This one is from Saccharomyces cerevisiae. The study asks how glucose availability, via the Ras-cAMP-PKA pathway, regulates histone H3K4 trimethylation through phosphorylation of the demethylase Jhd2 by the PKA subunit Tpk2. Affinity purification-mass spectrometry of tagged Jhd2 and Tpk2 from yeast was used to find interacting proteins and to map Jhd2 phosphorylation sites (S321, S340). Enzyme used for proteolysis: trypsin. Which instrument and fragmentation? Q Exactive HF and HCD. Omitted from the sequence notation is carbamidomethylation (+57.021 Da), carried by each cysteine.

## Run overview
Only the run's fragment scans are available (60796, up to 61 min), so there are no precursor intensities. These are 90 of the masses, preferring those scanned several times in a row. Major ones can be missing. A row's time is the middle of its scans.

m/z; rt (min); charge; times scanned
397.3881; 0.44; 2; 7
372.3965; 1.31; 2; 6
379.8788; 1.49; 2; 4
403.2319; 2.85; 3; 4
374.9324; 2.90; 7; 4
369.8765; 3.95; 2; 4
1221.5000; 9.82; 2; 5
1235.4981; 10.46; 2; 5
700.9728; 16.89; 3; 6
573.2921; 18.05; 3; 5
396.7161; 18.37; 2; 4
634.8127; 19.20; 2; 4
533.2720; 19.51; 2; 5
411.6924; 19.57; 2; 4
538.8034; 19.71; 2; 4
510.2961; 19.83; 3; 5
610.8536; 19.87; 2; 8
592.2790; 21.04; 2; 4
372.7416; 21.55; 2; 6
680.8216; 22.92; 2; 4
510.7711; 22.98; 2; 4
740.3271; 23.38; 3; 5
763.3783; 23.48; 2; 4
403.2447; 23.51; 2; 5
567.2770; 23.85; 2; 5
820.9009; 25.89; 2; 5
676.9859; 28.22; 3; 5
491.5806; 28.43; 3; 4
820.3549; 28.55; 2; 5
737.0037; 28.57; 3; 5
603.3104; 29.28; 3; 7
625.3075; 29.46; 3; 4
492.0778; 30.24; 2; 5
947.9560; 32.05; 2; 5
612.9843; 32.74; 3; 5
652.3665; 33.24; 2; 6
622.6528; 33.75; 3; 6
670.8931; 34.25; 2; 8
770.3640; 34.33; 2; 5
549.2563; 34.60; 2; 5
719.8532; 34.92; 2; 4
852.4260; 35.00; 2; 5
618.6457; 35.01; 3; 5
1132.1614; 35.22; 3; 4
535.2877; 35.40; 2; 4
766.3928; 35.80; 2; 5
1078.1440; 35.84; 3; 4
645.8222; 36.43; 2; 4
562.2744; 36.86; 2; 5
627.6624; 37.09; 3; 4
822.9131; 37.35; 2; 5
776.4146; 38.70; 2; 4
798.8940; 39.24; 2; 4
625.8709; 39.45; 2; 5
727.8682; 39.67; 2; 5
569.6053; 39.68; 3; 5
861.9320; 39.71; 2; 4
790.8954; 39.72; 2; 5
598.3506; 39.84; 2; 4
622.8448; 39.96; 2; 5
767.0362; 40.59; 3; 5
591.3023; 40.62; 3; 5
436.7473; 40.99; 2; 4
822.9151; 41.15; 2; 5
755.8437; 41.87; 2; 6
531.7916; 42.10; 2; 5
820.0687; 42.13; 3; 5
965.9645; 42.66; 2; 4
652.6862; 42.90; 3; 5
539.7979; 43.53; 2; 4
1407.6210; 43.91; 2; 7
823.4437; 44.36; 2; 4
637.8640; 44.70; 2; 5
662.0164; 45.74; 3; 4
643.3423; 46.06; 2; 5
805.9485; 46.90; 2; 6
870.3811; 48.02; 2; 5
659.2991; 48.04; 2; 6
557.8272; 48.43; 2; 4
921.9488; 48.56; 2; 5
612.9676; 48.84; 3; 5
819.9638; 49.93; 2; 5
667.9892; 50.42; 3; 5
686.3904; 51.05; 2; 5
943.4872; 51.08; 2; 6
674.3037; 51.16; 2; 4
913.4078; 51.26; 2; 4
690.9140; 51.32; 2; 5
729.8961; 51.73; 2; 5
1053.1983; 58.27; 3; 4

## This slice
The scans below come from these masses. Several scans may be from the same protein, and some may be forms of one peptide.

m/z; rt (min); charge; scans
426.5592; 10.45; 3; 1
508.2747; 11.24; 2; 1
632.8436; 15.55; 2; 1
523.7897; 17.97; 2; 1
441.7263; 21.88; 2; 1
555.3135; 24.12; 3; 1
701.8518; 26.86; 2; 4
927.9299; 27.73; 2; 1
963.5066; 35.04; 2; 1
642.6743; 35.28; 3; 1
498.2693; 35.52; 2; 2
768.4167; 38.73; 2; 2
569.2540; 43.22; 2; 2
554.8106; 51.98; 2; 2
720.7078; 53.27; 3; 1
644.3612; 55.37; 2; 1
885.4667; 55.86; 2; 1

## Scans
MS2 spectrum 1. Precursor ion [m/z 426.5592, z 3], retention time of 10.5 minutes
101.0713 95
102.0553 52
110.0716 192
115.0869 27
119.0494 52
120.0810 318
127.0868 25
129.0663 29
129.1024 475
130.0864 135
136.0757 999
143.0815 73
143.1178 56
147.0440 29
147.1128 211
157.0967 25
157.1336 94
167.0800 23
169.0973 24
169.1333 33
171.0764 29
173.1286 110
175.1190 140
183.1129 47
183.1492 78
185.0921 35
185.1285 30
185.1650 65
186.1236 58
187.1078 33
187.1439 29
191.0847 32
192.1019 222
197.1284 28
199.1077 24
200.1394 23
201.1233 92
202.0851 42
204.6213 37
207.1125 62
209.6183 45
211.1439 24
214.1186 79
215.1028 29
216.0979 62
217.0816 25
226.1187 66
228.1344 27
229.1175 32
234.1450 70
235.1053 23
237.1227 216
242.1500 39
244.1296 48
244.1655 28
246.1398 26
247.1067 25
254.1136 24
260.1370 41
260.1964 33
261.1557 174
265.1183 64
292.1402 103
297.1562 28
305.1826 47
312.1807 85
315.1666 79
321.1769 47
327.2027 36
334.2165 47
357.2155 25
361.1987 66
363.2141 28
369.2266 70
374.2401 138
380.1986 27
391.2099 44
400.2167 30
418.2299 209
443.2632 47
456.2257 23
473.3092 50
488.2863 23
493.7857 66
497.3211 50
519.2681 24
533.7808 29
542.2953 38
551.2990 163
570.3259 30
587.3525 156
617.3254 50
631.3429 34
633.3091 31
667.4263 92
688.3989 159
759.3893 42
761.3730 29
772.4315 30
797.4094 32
Best hit: PGHVQQGGVPSSK
Posterior probability: 99%
Lower-ranked matches: none
Protein: ATP-dependent 6-phosphofructokinase subunit alpha (PFK1, P16861)
Ion assignments:
* 101.0713 = immonium Q
* 110.0716 = immonium H
* 127.0868 = a2
* 129.1024 = y1-H2O
* 130.0864 = y1-NH3
* 147.1128 = y1
* 209.6183 = y4++
* 234.1450 = y2
* 260.1370 = b5++
* 292.1402 = b3
* 321.1769 = y3
* 363.2141 = a4
* 391.2099 = b4
* 400.2167 = y4-H2O
* 418.2299 = y4
* 519.2681 = b5
* 631.3429 = y7
* 761.3730 = b8

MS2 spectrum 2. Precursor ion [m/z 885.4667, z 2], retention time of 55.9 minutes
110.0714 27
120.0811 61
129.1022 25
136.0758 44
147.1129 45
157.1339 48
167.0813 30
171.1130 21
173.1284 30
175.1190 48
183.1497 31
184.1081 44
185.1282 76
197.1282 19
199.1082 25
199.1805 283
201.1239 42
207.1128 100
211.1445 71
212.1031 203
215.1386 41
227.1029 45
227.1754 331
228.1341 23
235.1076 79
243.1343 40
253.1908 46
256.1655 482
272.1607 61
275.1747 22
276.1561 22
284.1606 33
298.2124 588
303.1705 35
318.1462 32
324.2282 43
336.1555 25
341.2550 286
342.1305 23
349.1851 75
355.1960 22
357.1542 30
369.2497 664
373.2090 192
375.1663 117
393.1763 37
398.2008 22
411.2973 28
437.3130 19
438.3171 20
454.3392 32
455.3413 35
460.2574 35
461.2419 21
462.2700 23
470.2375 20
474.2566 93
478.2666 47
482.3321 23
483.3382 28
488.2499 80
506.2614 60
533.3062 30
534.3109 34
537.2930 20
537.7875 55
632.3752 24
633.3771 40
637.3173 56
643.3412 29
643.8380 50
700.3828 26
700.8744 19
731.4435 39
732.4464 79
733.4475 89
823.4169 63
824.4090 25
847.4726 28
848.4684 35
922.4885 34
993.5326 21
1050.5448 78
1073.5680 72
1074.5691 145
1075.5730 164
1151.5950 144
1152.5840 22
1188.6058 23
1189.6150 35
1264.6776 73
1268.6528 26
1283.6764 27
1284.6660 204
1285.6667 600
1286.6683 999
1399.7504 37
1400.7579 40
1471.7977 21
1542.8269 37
Best hit: SFTGLITGAVSVYTPEK
Posterior probability: 99%
Lower-ranked matches: none
Protein: ATP-dependent 6-phosphofructokinase subunit alpha (PFK1, P16861)
Ion assignments:
* 120.0811 = immonium F
* 129.1022 = y1-H2O
* 136.0758 = immonium Y
* 147.1129 = y1
* 207.1128 = a2
* 235.1076 = b2
* 276.1561 = y2
* 318.1462 = b3-H2O
* 336.1555 = b3
* 355.1960 = y3-H2O
* 373.2090 = y3
* 375.1663 = b4-H2O
* 393.1763 = b4
* 474.2566 = y4
* 478.2666 = a5
* 488.2499 = b5-H2O
* 506.2614 = b5
* 637.3173 = y5
* 823.4169 = y7
* 922.4885 = y8
* 993.5326 = y9
* 1050.5448 = y10
* 1151.5950 = y11
* 1264.6776 = y12

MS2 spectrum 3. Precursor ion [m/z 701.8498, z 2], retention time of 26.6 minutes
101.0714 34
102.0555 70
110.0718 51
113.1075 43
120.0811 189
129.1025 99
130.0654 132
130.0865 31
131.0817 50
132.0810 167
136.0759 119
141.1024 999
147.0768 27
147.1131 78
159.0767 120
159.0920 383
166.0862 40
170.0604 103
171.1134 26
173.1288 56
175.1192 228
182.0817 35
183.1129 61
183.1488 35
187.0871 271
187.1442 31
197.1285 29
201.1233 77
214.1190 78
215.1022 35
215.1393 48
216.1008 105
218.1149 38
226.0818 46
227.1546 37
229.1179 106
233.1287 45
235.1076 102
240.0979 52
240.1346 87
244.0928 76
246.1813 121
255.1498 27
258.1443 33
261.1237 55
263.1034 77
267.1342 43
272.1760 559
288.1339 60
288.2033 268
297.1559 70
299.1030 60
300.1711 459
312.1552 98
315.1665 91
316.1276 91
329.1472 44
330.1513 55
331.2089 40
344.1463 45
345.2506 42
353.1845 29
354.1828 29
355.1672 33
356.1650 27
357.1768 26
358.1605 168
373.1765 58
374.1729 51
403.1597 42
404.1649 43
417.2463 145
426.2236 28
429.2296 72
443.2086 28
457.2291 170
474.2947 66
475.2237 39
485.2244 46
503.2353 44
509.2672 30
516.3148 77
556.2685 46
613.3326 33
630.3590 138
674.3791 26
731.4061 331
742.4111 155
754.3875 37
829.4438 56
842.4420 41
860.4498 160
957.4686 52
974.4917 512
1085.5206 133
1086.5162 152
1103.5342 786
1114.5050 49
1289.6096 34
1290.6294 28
Best hit: LWENETNVELR
Posterior probability: 99%
Lower-ranked matches: none
Protein: ATP-dependent 6-phosphofructokinase subunit alpha (PFK1, P16861)
Ion assignments:
* 102.0555 = immonium E
* 159.0920 = immonium W
* 175.1192 = y1
* 201.1233 = int(VE-CO)
* 214.1190 = int(NV)
* 226.0818 = int(EN-H2O)
* 229.1179 = int(VE)
* 244.0928 = int(EN)
* 272.1760 = a2
* 288.1339 = int(WE-CO)
* 288.2033 = y2
* 297.1559 = int(TNV-H2O)
* 300.1711 = b2
* 315.1665 = int(TNV)
* 316.1276 = int(WE)
* 417.2463 = y3
* 516.3148 = y4
* 613.3326 = y5-NH3
* 630.3590 = y5
* 731.4061 = y6
* 842.4420 = y7-H2O
* 860.4498 = y7
* 957.4686 = y8-NH3
* 974.4917 = y8
* 1085.5206 = y9-H2O
* 1086.5162 = y9-NH3
* 1103.5342 = y9
* 1289.6096 = y10

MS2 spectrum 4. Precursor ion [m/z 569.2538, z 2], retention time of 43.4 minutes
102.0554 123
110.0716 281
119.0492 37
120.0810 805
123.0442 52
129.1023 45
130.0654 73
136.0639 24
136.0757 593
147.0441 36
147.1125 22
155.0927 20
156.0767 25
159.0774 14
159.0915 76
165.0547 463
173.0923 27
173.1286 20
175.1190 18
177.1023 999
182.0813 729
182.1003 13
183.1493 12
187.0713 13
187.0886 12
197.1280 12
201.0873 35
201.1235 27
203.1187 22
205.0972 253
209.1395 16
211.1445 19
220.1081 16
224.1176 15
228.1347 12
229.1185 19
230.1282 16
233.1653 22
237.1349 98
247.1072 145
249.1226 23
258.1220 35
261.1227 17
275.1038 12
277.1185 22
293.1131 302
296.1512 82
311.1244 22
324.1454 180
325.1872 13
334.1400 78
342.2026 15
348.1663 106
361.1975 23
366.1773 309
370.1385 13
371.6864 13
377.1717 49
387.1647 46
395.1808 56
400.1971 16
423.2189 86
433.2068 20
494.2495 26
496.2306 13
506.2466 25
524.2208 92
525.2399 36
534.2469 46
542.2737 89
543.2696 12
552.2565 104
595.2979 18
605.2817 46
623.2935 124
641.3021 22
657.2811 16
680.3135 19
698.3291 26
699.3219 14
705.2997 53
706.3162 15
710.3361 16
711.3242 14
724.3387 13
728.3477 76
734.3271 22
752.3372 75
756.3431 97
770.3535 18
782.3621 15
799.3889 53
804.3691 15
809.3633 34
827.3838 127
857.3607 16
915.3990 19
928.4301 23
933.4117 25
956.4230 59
Best hit: GFEVHWAEY
Posterior probability: 99%
Lower-ranked matches: none
Protein: ATP-dependent 6-phosphofructokinase subunit alpha (PFK1, P16861)
Ion assignments:
* 102.0554 = immonium E
* 110.0716 = immonium H
* 120.0810 = immonium F
* 136.0757 = immonium Y
* 159.0915 = immonium W
* 173.0923 = int(AE-CO)
* 177.1023 = a2
* 182.0813 = y1
* 187.0886 = b2-H2O
* 201.0873 = int(AE)
* 201.1235 = int(EV-CO)
* 205.0972 = b2
* 209.1395 = int(VH-CO)
* 229.1185 = int(EV)
* 230.1282 = int(WA-CO)
* 237.1349 = int(VH)
* 249.1226 = int(FE-CO)
* 258.1220 = int(WA)
* 277.1185 = int(FE)
* 293.1131 = y2-H2O
* 296.1512 = int(HW-CO)
* 311.1244 = y2
* 324.1454 = int(HW)
* 334.1400 = b3
* 348.1663 = int(EVH-H2O)
* 366.1773 = int(EVH)
* 387.1647 = int(WAE)
* 395.1808 = int(HWA)
* 433.2068 = b4
* 494.2495 = int(VHWA)
* 552.2565 = b5-H2O
* 705.2997 = y5
* 728.3477 = a6
* 756.3431 = b6
* 799.3889 = a7
* 804.3691 = y6
* 827.3838 = b7
* 915.3990 = y7-H2O
* 928.4301 = a8
* 933.4117 = y7
* 956.4230 = b8

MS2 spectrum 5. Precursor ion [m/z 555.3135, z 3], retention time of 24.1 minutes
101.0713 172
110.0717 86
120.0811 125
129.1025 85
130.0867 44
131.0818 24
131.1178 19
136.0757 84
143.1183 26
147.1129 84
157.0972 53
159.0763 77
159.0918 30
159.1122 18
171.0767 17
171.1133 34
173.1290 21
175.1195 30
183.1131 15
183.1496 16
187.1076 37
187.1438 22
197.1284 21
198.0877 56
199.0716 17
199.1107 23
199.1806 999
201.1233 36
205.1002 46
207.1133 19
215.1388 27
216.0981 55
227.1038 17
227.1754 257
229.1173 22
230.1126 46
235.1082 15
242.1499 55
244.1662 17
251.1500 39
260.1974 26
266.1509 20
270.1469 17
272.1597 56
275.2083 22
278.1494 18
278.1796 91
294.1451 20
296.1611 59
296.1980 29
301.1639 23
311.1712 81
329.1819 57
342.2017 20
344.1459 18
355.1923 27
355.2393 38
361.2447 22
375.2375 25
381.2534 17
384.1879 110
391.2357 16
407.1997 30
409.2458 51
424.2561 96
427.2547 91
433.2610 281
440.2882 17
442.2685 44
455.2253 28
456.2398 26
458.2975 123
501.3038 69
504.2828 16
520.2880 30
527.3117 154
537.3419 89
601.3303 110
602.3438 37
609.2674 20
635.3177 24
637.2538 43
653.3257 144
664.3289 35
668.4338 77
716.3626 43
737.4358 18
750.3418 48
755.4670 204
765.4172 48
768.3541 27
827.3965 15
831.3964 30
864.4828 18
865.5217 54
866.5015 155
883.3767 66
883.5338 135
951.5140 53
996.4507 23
Best hit: TGLITGAVSVYTPEKK
Posterior probability: 90%
Lower-ranked matches: none
Protein: ATP-dependent 6-phosphofructokinase subunit alpha (PFK1, P16861)
Ion assignments:
* 129.1025 = y1-H2O
* 130.0867 = y1-NH3
* 131.0818 = a2
* 136.0757 = immonium Y
* 147.1129 = y1
* 159.0763 = b2
* 242.1499 = y4-H2O++
* 244.1662 = a3
* 272.1597 = b3
* 275.2083 = y2
* 501.3038 = y4
* 765.4172 = y6
* 864.4828 = y7
* 951.5140 = y8

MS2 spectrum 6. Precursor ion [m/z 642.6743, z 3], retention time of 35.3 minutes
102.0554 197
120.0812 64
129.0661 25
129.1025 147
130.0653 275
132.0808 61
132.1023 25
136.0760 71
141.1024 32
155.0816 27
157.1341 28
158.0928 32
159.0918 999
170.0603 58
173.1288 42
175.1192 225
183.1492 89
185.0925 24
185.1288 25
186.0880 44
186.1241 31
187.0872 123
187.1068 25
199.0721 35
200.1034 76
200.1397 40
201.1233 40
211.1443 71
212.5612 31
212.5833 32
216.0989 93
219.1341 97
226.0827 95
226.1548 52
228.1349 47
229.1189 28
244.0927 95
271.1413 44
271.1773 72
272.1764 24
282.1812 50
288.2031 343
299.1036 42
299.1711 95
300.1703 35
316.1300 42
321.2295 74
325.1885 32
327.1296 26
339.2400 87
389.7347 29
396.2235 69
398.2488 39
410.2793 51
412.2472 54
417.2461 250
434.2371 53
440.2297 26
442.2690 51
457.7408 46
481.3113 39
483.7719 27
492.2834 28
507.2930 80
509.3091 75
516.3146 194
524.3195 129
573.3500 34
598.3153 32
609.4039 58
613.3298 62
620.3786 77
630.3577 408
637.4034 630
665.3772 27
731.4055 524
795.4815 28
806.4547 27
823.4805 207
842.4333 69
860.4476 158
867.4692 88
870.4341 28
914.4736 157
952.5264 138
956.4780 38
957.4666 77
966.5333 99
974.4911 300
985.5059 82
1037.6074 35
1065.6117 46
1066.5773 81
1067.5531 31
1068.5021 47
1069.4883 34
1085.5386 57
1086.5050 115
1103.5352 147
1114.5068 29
Compared with scan 3, the neutral mass is about 523.32 Da heavier. The peaks in common include scan 3's y2, y3, y4, y5, y6, y7, y8 and y9. Moved by the same mass: scan 3's b2 to 823.4805 (b7 here).
Best hit: KPIANLWENETNVELR
Posterior probability: 99%
Lower-ranked matches: none
Protein: ATP-dependent 6-phosphofructokinase subunit alpha (PFK1, P16861)
Ion assignments:
* 102.0554 = immonium E
* 157.1341 = int(IA-CO)
* 158.0928 = y1-NH3
* 159.0918 = immonium W
* 175.1192 = y1
* 183.1492 = int(PI-CO)
* 185.1288 = int(IA)
* 186.0880 = int(AN)
* 200.1397 = int(NL-CO)
* 201.1233 = int(VE-CO)
* 211.1443 = int(PI)
* 216.0989 = int(TN)
* 226.0827 = int(EN-H2O)
* 226.1548 = b2
* 228.1349 = int(NL)
* 229.1189 = int(VE)
* 244.0927 = int(EN)
* 271.1773 = y2-NH3
* 272.1764 = int(LW-CO)
* 282.1812 = int(PIA)
* 288.2031 = y2
* 299.1711 = int(IAN)
* 300.1703 = int(LW)
* 316.1300 = int(WE)
* 321.2295 = b3-H2O
* 339.2400 = b3
* 396.2235 = int(PIAN)
* 410.2793 = b4
* 412.2472 = b7++
* 417.2461 = y3
* 507.2930 = b5-NH3
* 509.3091 = int(PIANL)
* 516.3146 = y4
* 524.3195 = b5
* 598.3153 = b10++
* 613.3298 = y5-NH3
* 620.3786 = b6-NH3
* 630.3577 = y5
* 637.4034 = b6
* 731.4055 = y6
* 806.4547 = b7-NH3
* 823.4805 = b7
* 842.4333 = y7-H2O
* 860.4476 = y7
* 952.5264 = b8
* 956.4780 = y8-H2O
* 957.4666 = y8-NH3
* 974.4911 = y8
* 1066.5773 = b9
* 1086.5050 = y9-NH3
* 1103.5352 = y9

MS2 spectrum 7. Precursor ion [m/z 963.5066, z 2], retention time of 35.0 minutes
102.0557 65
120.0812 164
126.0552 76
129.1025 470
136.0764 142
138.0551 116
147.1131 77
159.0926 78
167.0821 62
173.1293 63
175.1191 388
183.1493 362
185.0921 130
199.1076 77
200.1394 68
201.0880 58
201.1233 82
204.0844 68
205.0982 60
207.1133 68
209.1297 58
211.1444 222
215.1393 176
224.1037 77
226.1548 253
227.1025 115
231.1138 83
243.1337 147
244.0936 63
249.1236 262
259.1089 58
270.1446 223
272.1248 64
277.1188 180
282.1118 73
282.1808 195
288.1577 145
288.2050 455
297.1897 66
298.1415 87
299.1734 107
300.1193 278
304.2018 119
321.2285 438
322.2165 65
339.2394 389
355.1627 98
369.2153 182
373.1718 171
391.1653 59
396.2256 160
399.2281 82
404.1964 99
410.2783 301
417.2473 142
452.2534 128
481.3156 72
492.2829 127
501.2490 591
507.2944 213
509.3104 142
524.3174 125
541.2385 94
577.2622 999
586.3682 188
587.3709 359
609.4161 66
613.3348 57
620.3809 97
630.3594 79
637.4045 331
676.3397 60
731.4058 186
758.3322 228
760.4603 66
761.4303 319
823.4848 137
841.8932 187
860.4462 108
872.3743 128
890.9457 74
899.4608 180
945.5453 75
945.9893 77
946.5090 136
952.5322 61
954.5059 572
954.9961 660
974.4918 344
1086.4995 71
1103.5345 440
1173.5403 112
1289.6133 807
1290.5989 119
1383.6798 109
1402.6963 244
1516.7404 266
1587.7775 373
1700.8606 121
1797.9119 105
Same neutral mass as scan 6, at another charge and at about the same time. The peaks in common include scan 6's y1, y2, y3, y5, y6, y7, y8 and y9.
Best hit: KPIANLWENETNVELR
Posterior probability: 99%
Lower-ranked matches: none
Protein: ATP-dependent 6-phosphofructokinase subunit alpha (PFK1, P16861)
Ion assignments:
* 102.0557 = immonium E
* 159.0926 = immonium W
* 175.1191 = y1
* 183.1493 = int(PI-CO)
* 209.1297 = b2-NH3
* 211.1444 = int(PI)
* 215.1393 = int(EL-CO)
* 226.1548 = b2
* 243.1337 = int(EL)
* 244.0936 = int(EN)
* 282.1808 = int(PIA)
* 288.2050 = y2
* 299.1734 = int(IAN)
* 321.2285 = b3-H2O
* 322.2165 = b3-NH3
* 339.2394 = b3
* 396.2256 = int(PIAN)
* 410.2783 = b4
* 417.2473 = y3
* 507.2944 = b5-NH3
* 509.3104 = int(PIANL)
* 524.3174 = b5
* 613.3348 = y5-NH3
* 620.3809 = b6-NH3
* 630.3594 = y5
* 637.4045 = b6
* 731.4058 = y6
* 823.4848 = b7
* 860.4462 = y7
* 890.9457 = y15-NH3++
* 899.4608 = y15++
* 952.5322 = b8
* 954.5059 = p-H2O++
* 954.9961 = p-NH3++
* 974.4918 = y8
* 1086.4995 = y9-NH3
* 1103.5345 = y9
* 1289.6133 = y10
* 1402.6963 = y11
* 1516.7404 = y12
* 1587.7775 = y13
* 1700.8606 = y14
* 1797.9119 = y15

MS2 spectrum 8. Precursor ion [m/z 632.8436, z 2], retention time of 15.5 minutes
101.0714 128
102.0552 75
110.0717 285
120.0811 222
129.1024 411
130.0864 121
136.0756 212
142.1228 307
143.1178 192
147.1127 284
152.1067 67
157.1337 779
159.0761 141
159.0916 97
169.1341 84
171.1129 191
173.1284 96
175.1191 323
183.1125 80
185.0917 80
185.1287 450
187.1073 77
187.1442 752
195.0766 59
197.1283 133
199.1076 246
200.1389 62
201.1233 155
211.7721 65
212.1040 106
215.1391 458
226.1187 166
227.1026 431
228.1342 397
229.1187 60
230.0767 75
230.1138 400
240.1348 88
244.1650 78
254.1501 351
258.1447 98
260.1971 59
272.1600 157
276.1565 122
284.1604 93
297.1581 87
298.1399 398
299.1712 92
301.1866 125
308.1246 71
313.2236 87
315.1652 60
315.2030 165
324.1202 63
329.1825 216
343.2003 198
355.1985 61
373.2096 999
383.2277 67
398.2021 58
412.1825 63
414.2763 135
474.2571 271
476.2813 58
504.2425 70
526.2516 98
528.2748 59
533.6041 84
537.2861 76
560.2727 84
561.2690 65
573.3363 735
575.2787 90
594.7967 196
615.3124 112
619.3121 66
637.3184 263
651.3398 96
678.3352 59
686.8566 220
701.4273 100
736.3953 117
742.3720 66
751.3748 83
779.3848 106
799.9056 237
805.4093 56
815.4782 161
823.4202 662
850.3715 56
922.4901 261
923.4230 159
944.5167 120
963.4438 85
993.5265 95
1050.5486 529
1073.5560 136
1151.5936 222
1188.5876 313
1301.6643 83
Relative to scan 2, this peptide measures about 505.25 Da lighter. The peaks in common include that scan's y3, y4, y5, y7, y8, y9, y10 and y11.
Best hit: ITGAVSVYTPEK
Posterior probability: 99%
Lower-ranked matches: none
Protein: ATP-dependent 6-phosphofructokinase subunit alpha (PFK1, P16861)
Ion assignments:
* 102.0552 = immonium E
* 129.1024 = y1-H2O
* 130.0864 = y1-NH3
* 136.0756 = immonium Y
* 147.1127 = y1
* 187.1442 = a2
* 197.1283 = b2-H2O
* 212.1040 = int(TGA-H2O)
* 215.1391 = b2
* 228.1342 = int(GAV)
* 230.1138 = int(TGA)
* 244.1650 = a3
* 254.1501 = b3-H2O
* 258.1447 = y2-H2O
* 272.1600 = b3
* 276.1565 = y2
* 315.1652 = int(GAVS)
* 315.2030 = a4
* 329.1825 = int(TGAV)
* 343.2003 = b4
* 355.1985 = y3-H2O
* 373.2096 = y3
* 474.2571 = y4
* 619.3121 = y5-H2O
* 637.3184 = y5
* 736.3953 = y6
* 805.4093 = y7-H2O
* 823.4202 = y7
* 922.4901 = y8
* 993.5265 = y9
* 1050.5486 = y10
* 1151.5936 = y11

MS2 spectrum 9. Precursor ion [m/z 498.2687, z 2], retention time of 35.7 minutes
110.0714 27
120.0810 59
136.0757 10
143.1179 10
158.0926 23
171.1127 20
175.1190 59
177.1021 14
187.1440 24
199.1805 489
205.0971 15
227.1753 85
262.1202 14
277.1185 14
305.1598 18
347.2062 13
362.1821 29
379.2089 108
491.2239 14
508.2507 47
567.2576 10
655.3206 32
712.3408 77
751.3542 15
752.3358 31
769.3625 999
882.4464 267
Best hit: ILGGFEGFR
Posterior probability: 99%
Lower-ranked matches: none
Protein: ATP-dependent 6-phosphofructokinase subunit alpha (PFK1, P16861)
Ion assignments:
* 120.0810 = immonium F
* 143.1179 = int(LG-CO)
* 158.0926 = y1-NH3
* 171.1127 = int(LG)
* 175.1190 = y1
* 177.1021 = int(GF-CO)
* 199.1805 = a2
* 205.0971 = int(GF)
* 227.1753 = b2
* 262.1202 = int(GGF)
* 277.1185 = int(FE)
* 305.1598 = y2-NH3
* 362.1821 = y3-NH3
* 379.2089 = y3
* 491.2239 = y4-NH3
* 508.2507 = y4
* 655.3206 = y5
* 712.3408 = y6
* 751.3542 = y7-H2O
* 752.3358 = y7-NH3
* 769.3625 = y7
* 882.4464 = y8

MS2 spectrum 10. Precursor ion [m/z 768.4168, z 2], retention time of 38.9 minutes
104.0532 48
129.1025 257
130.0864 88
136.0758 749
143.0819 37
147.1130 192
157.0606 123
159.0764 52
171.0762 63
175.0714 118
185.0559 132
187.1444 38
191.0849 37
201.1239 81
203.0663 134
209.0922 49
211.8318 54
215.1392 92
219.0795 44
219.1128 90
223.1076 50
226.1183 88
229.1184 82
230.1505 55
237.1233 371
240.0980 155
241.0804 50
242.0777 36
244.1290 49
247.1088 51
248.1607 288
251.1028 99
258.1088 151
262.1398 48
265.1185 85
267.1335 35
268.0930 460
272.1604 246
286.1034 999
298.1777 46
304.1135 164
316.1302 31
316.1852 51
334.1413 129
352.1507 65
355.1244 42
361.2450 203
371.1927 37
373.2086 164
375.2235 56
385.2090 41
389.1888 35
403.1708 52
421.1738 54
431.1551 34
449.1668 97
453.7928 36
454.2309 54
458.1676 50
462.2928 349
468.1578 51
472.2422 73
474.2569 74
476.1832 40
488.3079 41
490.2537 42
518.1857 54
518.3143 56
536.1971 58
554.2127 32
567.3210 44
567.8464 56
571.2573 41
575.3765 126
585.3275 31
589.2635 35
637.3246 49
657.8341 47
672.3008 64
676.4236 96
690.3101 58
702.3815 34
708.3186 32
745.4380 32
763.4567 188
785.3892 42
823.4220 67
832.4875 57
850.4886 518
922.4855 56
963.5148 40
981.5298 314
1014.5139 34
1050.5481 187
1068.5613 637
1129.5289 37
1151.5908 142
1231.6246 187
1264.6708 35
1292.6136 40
Relative to scan 5, the neutral mass is about 128.10 Da lighter. Shared peaks include that scan's b2, b3 and y1. Moved by the same mass: that scan's y4 to 373.2086 (y3 here), y6 to 637.3246 (y5 here), y8 to 823.4220 (y7 here).
Best hit: TGLITGAVSVYTPEK
Posterior probability: 95%
Lower-ranked matches: none
Protein: ATP-dependent 6-phosphofructokinase subunit alpha (PFK1, P16861)
Ion assignments:
* 129.1025 = y1-H2O
* 130.0864 = y1-NH3
* 136.0758 = immonium Y
* 147.1130 = y1
* 159.0764 = b2
* 272.1604 = b3
* 373.2086 = y3
* 474.2569 = y4
* 637.3246 = y5
* 823.4220 = y7
* 922.4855 = y8
* 1050.5481 = y10
* 1151.5908 = y11
* 1264.6708 = y12

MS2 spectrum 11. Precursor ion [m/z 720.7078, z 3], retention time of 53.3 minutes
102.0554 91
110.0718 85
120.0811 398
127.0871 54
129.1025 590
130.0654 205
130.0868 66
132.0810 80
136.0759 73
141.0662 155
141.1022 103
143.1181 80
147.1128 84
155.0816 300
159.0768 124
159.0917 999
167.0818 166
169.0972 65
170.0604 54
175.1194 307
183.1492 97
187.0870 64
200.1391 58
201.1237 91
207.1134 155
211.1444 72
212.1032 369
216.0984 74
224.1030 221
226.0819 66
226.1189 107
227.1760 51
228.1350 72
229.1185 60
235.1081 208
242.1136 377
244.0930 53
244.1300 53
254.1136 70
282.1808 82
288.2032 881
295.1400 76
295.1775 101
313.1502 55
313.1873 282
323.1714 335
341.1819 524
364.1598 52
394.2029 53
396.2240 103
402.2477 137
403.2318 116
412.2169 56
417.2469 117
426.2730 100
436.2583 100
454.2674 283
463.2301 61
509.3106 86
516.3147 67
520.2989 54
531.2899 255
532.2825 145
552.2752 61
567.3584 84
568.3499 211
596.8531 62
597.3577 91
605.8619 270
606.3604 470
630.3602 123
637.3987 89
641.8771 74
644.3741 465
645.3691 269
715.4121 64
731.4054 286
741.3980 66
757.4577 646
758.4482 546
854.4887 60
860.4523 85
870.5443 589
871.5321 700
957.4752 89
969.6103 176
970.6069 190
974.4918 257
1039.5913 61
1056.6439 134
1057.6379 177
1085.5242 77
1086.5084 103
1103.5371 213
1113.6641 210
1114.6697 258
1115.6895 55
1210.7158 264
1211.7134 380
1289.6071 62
Against scan 6, this peptide measures about 234.10 Da heavier. The peaks in common include that scan's y2, y3, y4, y5, y6, y7, y8 and y9. Moved by the same mass: that scan's b4 to 644.3741 (b6 here).
Best hit: SFKPIANLWENETNVELR
Posterior probability: 98%
Lower-ranked matches: none
Protein: ATP-dependent 6-phosphofructokinase subunit alpha (PFK1, P16861)
Ion assignments:
* 102.0554 = immonium E
* 120.0811 = immonium F
* 159.0917 = immonium W
* 175.1194 = y1
* 207.1134 = a2
* 235.1081 = b2
* 282.1808 = int(PIA)
* 288.2032 = y2
* 396.2240 = int(PIAN)
* 417.2469 = y3
* 436.2583 = b8++
* 509.3106 = int(PIANL)
* 516.3147 = y4
* 552.2752 = y9++
* 630.3602 = y5
* 644.3741 = b6
* 731.4054 = y6
* 741.3980 = b7-NH3
* 854.4887 = b8-NH3
* 860.4523 = y7
* 957.4752 = y8-NH3
* 974.4918 = y8
* 1085.5242 = y9-H2O
* 1086.5084 = y9-NH3
* 1103.5371 = y9
* 1289.6071 = y10

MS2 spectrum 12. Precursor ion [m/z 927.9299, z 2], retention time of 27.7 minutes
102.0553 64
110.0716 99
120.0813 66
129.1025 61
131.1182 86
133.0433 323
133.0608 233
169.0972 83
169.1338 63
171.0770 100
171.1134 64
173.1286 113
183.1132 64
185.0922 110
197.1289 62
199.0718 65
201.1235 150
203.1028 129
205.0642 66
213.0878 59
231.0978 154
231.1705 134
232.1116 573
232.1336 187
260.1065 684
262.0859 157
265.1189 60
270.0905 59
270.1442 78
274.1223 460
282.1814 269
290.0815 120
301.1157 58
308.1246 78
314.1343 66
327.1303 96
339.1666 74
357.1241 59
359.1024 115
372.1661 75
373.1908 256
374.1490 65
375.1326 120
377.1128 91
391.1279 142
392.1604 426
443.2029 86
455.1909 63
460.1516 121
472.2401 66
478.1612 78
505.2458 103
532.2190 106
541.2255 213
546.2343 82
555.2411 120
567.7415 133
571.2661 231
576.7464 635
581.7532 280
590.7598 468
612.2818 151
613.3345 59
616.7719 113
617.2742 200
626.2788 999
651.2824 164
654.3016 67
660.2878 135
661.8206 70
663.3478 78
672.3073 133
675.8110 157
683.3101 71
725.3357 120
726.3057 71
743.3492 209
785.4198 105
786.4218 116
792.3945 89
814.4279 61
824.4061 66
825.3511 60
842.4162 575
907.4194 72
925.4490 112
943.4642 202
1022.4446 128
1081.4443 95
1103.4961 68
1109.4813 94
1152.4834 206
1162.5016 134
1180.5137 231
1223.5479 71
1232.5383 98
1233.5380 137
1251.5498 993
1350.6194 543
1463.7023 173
Best hit: VPTVEHEDDSAAVICVN
Posterior probability: 99%
Lower-ranked matches: none
Protein: ATP-dependent 6-phosphofructokinase subunit alpha (PFK1, P16861)
Ion assignments:
* 102.0553 = immonium E
* 110.0716 = immonium H
* 133.0433 = immonium C(cam)
* 133.0608 = y1
* 169.1338 = a2
* 197.1289 = b2
* 373.1908 = int(VIC)
* 374.1490 = y3-H2O
* 375.1326 = y3-NH3
* 392.1604 = y3
* 505.2458 = y4
* 546.2343 = b10-H2O++
* 555.2411 = b10++
* 581.7532 = b11-H2O++
* 590.7598 = b11++
* 617.2742 = b12-H2O++
* 626.2788 = b12++
* 663.3478 = b6
* 675.8110 = b13++
* 792.3945 = b7
* 907.4194 = b8
* 1022.4446 = b9
* 1109.4813 = b10
* 1162.5016 = b11-H2O
* 1180.5137 = b11
* 1223.5479 = a12
* 1233.5380 = b12-H2O
* 1251.5498 = b12
* 1350.6194 = b13
* 1463.7023 = b14

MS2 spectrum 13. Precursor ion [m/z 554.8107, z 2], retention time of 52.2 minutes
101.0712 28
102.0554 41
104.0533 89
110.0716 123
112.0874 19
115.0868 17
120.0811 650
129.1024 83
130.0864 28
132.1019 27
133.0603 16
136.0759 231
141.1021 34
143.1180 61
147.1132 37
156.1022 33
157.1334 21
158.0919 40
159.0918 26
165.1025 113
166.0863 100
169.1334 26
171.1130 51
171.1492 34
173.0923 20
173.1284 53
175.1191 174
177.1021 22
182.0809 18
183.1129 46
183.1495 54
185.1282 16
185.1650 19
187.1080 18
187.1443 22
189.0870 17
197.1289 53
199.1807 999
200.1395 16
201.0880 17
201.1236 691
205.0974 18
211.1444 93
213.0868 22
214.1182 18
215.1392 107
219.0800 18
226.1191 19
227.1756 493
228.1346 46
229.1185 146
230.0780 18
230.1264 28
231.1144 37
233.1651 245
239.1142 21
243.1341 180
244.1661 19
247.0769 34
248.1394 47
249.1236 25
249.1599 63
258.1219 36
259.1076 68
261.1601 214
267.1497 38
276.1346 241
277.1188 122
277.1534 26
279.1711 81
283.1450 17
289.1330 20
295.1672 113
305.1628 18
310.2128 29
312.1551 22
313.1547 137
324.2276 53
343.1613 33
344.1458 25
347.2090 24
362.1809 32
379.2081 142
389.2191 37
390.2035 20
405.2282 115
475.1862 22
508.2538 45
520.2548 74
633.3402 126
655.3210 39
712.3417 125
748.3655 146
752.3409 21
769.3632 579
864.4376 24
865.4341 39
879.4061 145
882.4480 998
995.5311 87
Against scan 9, the neutral mass is about 113.08 Da heavier. Recurring here: scan 9's b2, y1, y3, y4, y5, y6, y7 and y8.
Best hit: IILGGFEGFR
Posterior probability: 99%
Lower-ranked matches: none
Protein: ATP-dependent 6-phosphofructokinase subunit alpha (PFK1, P16861)
Ion assignments:
* 102.0554 = immonium E
* 112.0874 = immonium R-NH3
* 120.0811 = immonium F
* 143.1180 = int(LG-CO)
* 158.0919 = y1-NH3
* 171.1130 = int(LG)
* 175.1191 = y1
* 177.1021 = int(GF-CO)
* 199.1807 = a2
* 205.0974 = int(GF)
* 227.1756 = b2
* 228.1346 = int(LGG)
* 249.1236 = int(FE-CO)
* 259.1076 = int(FE-H2O)
* 277.1188 = int(FE)
* 305.1628 = y2-NH3
* 362.1809 = y3-NH3
* 379.2081 = y3
* 508.2538 = y4
* 655.3210 = y5
* 712.3417 = y6
* 752.3409 = y7-NH3
* 769.3632 = y7
* 864.4376 = y8-H2O
* 882.4480 = y8
* 995.5311 = y9

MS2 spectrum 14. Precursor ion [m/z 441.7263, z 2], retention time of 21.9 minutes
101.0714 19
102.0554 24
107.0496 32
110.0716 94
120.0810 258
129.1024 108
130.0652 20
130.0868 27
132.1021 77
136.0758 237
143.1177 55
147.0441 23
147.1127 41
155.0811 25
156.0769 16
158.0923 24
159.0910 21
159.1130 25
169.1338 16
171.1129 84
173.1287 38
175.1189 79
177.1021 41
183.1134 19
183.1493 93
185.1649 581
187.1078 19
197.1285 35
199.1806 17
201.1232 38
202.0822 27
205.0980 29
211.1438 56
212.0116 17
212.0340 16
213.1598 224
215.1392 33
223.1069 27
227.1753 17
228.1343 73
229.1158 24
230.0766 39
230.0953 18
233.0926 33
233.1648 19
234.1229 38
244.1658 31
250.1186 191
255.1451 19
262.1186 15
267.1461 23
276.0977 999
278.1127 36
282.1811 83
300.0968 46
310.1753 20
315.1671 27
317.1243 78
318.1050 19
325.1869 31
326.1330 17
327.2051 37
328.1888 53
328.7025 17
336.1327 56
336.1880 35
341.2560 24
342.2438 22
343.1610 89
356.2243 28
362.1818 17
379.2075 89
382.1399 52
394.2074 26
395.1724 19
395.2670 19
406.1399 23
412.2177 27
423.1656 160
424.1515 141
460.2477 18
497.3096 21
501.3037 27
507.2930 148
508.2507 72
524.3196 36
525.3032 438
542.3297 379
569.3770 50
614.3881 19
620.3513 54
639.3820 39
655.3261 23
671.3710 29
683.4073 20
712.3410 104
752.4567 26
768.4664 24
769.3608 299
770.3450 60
Against scan 9, this peptide measures about 113.08 Da lighter. Recurring here: that scan's y1, y3, y4, y5, y6 and y7.
Best hit: LGGFEGFR
Posterior probability: 90%
Lower-ranked matches: none
Protein: ATP-dependent 6-phosphofructokinase subunit alpha (PFK1, P16861)
Ion assignments:
* 102.0554 = immonium E
* 120.0810 = immonium F
* 143.1177 = a2
* 158.0923 = y1-NH3
* 171.1129 = b2
* 175.1189 = y1
* 228.1343 = b3
* 362.1818 = y3-NH3
* 379.2075 = y3
* 508.2507 = y4
* 655.3261 = y5
* 712.3410 = y6
* 769.3608 = y7

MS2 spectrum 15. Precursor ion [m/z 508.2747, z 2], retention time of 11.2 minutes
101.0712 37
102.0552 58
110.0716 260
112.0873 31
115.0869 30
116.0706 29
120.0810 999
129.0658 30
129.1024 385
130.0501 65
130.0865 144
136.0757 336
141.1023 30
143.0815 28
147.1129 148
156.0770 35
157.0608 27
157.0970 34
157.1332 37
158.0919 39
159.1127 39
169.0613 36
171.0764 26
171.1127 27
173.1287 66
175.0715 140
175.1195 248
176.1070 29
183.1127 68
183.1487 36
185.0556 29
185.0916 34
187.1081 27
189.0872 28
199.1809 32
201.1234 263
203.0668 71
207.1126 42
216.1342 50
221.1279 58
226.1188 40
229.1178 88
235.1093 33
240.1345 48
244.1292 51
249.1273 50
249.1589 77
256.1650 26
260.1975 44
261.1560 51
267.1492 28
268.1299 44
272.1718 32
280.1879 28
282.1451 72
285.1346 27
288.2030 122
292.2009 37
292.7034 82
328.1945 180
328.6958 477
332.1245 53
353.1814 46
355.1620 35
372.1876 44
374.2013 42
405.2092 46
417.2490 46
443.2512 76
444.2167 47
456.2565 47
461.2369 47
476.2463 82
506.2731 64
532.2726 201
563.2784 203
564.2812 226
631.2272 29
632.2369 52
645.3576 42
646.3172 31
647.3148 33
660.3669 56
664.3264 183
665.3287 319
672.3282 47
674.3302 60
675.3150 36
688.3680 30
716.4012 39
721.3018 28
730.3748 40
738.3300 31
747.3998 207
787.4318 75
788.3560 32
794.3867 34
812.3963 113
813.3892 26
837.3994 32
Best hit: EVAALAAENK
Posterior probability: 99%
Lower-ranked matches: none
Protein: ATP-dependent 6-phosphofructokinase subunit alpha (PFK1, P16861)
Ion assignments:
* 102.0552 = a1
* 129.1024 = y1-H2O
* 130.0865 = y1-NH3
* 147.1129 = y1
* 201.1234 = a2
* 229.1178 = b2
* 244.1292 = y2-NH3
* 261.1560 = y2
* 282.1451 = b3-H2O
* 353.1814 = b4-H2O
* 372.1876 = y3-H2O
* 461.2369 = y4
* 532.2726 = y5
* 645.3576 = y6
* 716.4012 = y7
* 787.4318 = y8

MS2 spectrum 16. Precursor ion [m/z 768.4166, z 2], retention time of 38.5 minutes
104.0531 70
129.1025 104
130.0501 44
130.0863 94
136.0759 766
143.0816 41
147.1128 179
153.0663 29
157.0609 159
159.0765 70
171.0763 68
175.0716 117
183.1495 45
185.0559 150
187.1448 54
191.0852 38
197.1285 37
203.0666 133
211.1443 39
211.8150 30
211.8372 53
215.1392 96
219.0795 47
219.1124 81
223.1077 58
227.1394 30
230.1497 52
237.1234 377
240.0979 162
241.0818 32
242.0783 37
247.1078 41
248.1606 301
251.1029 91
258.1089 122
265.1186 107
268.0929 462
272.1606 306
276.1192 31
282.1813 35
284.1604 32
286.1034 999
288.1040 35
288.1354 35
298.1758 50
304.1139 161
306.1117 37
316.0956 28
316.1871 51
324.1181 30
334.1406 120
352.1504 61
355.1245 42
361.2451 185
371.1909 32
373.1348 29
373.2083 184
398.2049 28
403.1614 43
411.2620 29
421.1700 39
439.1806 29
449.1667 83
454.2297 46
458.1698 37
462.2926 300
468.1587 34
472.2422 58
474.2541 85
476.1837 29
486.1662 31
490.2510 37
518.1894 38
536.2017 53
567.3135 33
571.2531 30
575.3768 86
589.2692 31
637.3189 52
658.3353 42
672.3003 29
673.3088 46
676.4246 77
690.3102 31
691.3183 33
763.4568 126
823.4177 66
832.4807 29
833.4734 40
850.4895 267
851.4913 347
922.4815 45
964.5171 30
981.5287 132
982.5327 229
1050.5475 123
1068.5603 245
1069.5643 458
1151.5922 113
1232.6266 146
The same precursor as scan 10 and at about the same time. The peaks in common include that scan's y1, y3, y4, y5, y7, y8, y10 and y11.
Best hit: TGLITGAVSVYTPEK
Posterior probability: 99%
Lower-ranked matches: none
Protein: ATP-dependent 6-phosphofructokinase subunit alpha (PFK1, P16861)
Ion assignments:
* 129.1025 = y1-H2O
* 130.0863 = y1-NH3
* 136.0759 = immonium Y
* 147.1128 = y1
* 159.0765 = b2
* 272.1606 = b3
* 373.2083 = y3
* 474.2541 = y4
* 637.3189 = y5
* 823.4177 = y7
* 922.4815 = y8
* 1050.5475 = y10
* 1151.5922 = y11

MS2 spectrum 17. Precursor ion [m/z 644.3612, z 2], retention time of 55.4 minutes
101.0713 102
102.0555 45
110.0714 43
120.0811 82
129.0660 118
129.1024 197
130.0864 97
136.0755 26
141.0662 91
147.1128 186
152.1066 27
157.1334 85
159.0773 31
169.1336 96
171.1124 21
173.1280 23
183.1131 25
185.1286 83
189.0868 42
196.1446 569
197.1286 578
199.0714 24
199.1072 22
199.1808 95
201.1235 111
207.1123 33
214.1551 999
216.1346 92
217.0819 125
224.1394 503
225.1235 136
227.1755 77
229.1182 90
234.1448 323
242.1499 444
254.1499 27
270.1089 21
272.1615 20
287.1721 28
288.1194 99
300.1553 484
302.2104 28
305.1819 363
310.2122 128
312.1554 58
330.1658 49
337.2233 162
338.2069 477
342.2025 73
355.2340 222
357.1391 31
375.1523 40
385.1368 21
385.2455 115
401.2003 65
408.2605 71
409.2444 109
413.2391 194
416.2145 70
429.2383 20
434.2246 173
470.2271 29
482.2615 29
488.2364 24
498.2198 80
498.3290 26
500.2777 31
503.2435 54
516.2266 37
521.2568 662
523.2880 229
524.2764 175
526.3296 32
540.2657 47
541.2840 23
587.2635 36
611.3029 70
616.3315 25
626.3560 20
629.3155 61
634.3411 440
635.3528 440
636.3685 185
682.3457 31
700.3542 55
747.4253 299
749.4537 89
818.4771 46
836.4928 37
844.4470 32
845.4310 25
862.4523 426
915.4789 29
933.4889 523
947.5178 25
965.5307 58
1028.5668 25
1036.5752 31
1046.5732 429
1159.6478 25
Best hit: QLLADIISEASK
Posterior probability: 99%
Lower-ranked matches: none
Protein: ATP-dependent 6-phosphofructokinase subunit alpha (PFK1, P16861)
Ion assignments:
* 101.0713 = a1
* 102.0555 = immonium E
* 129.1024 = y1-H2O
* 130.0864 = y1-NH3
* 141.0662 = int(AS-H2O)
* 147.1128 = y1
* 157.1334 = int(LA-CO)
* 159.0773 = int(AS)
* 173.1280 = int(IS-CO)
* 183.1131 = int(IS-H2O)
* 185.1286 = int(LA)
* 189.0868 = int(SE-CO)
* 199.0714 = int(SE-H2O)
* 199.1808 = int(LL-CO)
* 201.1235 = int(IS)
* 214.1551 = a2
* 216.1346 = y2-H2O
* 217.0819 = int(SE)
* 224.1394 = b2-H2O
* 225.1235 = b2-NH3
* 227.1755 = int(LL)
* 229.1182 = int(DI)
* 234.1448 = y2
* 242.1499 = b2
* 270.1089 = int(SEA-H2O)
* 287.1721 = y3-H2O
* 288.1194 = int(SEA)
* 300.1553 = int(LAD)
* 305.1819 = y3
* 312.1554 = int(ISE-H2O)
* 330.1658 = int(ISE)
* 337.2233 = b3-H2O
* 338.2069 = b3-NH3
* 342.2025 = int(DII)
* 355.2340 = b3
* 375.1523 = int(SEAS)
* 401.2003 = int(ISEA)
* 408.2605 = b4-H2O
* 409.2444 = b4-NH3
* 413.2391 = int(LLAD)
* 416.2145 = y4-H2O
* 434.2246 = y4
* 503.2435 = y5-H2O
* 521.2568 = y5
* 523.2880 = b5-H2O
* 524.2764 = b5-NH3
* 616.3315 = y6-H2O
* 634.3411 = y6
* 635.3528 = p-H2O++
* 636.3685 = b6-H2O
* 747.4253 = y7
* 749.4537 = b7-H2O
* 836.4928 = b8-H2O
* 844.4470 = y8-H2O
* 845.4310 = y8-NH3
* 862.4523 = y8
* 915.4789 = y9-H2O
* 933.4889 = y9
* 965.5307 = b9-H2O
* 1028.5668 = y10-H2O
* 1036.5752 = b10-H2O
* 1046.5732 = y10
* 1159.6478 = y11

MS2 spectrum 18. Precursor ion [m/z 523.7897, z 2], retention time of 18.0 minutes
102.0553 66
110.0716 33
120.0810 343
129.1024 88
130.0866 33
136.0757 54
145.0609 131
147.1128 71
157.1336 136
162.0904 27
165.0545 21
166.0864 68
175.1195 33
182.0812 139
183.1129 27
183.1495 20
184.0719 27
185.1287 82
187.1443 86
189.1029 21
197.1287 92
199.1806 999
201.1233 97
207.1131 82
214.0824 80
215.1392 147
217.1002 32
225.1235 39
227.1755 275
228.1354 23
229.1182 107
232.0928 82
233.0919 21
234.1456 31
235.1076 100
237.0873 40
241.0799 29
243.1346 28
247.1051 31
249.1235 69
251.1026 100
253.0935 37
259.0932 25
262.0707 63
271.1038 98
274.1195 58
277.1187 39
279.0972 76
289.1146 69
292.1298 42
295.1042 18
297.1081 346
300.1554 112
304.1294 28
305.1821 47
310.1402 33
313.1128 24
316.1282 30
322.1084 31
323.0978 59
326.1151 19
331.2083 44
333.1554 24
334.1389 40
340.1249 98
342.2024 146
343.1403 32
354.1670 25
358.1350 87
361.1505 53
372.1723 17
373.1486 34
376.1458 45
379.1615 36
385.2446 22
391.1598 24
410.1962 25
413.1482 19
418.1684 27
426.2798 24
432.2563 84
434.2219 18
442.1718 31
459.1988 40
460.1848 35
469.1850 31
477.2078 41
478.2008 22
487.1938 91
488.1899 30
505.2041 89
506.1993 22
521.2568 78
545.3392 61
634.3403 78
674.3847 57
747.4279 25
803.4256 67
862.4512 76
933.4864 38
Against scan 17, the neutral mass is about 241.14 Da lighter. The peaks in common include that scan's y2, y3, y4, y5, y6, y7, y8 and y9.
Best hit: LADIISEASK
Posterior probability: 90%
Lower-ranked matches: none
Protein: ATP-dependent 6-phosphofructokinase subunit alpha (PFK1, P16861)
Ion assignments:
* 102.0553 = immonium E
* 129.1024 = y1-H2O
* 130.0866 = y1-NH3
* 147.1128 = y1
* 157.1336 = a2
* 185.1287 = b2
* 234.1456 = y2
* 300.1554 = b3
* 305.1821 = y3
* 434.2219 = y4
* 521.2568 = y5
* 634.3403 = y6
* 747.4279 = y7
* 862.4512 = y8
* 933.4864 = y9

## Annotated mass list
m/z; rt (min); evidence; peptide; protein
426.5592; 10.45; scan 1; PGHVQQGGVPSSK; PFK1
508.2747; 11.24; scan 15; EVAALAAENK; PFK1
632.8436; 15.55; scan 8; ITGAVSVYTPEK; PFK1
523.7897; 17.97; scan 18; LADIISEASK; PFK1
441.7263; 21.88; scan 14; LGGFEGFR; PFK1
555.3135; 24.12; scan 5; TGLITGAVSVYTPEKK; PFK1
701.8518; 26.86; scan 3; LWENETNVELR; PFK1
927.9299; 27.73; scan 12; VPTVEHEDDSAAVICVN; PFK1
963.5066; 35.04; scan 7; KPIANLWENETNVELR; PFK1
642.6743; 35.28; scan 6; KPIANLWENETNVELR; PFK1
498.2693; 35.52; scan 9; ILGGFEGFR; PFK1
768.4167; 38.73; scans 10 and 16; TGLITGAVSVYTPEK; PFK1
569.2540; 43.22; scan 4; GFEVHWAEY; PFK1
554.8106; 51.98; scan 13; IILGGFEGFR; PFK1
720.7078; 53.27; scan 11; SFKPIANLWENETNVELR; PFK1
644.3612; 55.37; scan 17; QLLADIISEASK; PFK1
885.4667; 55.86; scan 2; SFTGLITGAVSVYTPEK; PFK1

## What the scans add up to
- Scans 1, 2, 3, 4, 5, 6, 7, 8, 9, 10, 11, 12, 13, 14, 15, 16, 17 and 18: 16 peptides of ATP-dependent 6-phosphofructokinase subunit alpha (PFK1, P16861). These scans cover residues 688-697, 776-793, 836-847, 857-869, 914-930, 935-952, 954-962 and 978-987 of its 987 residues.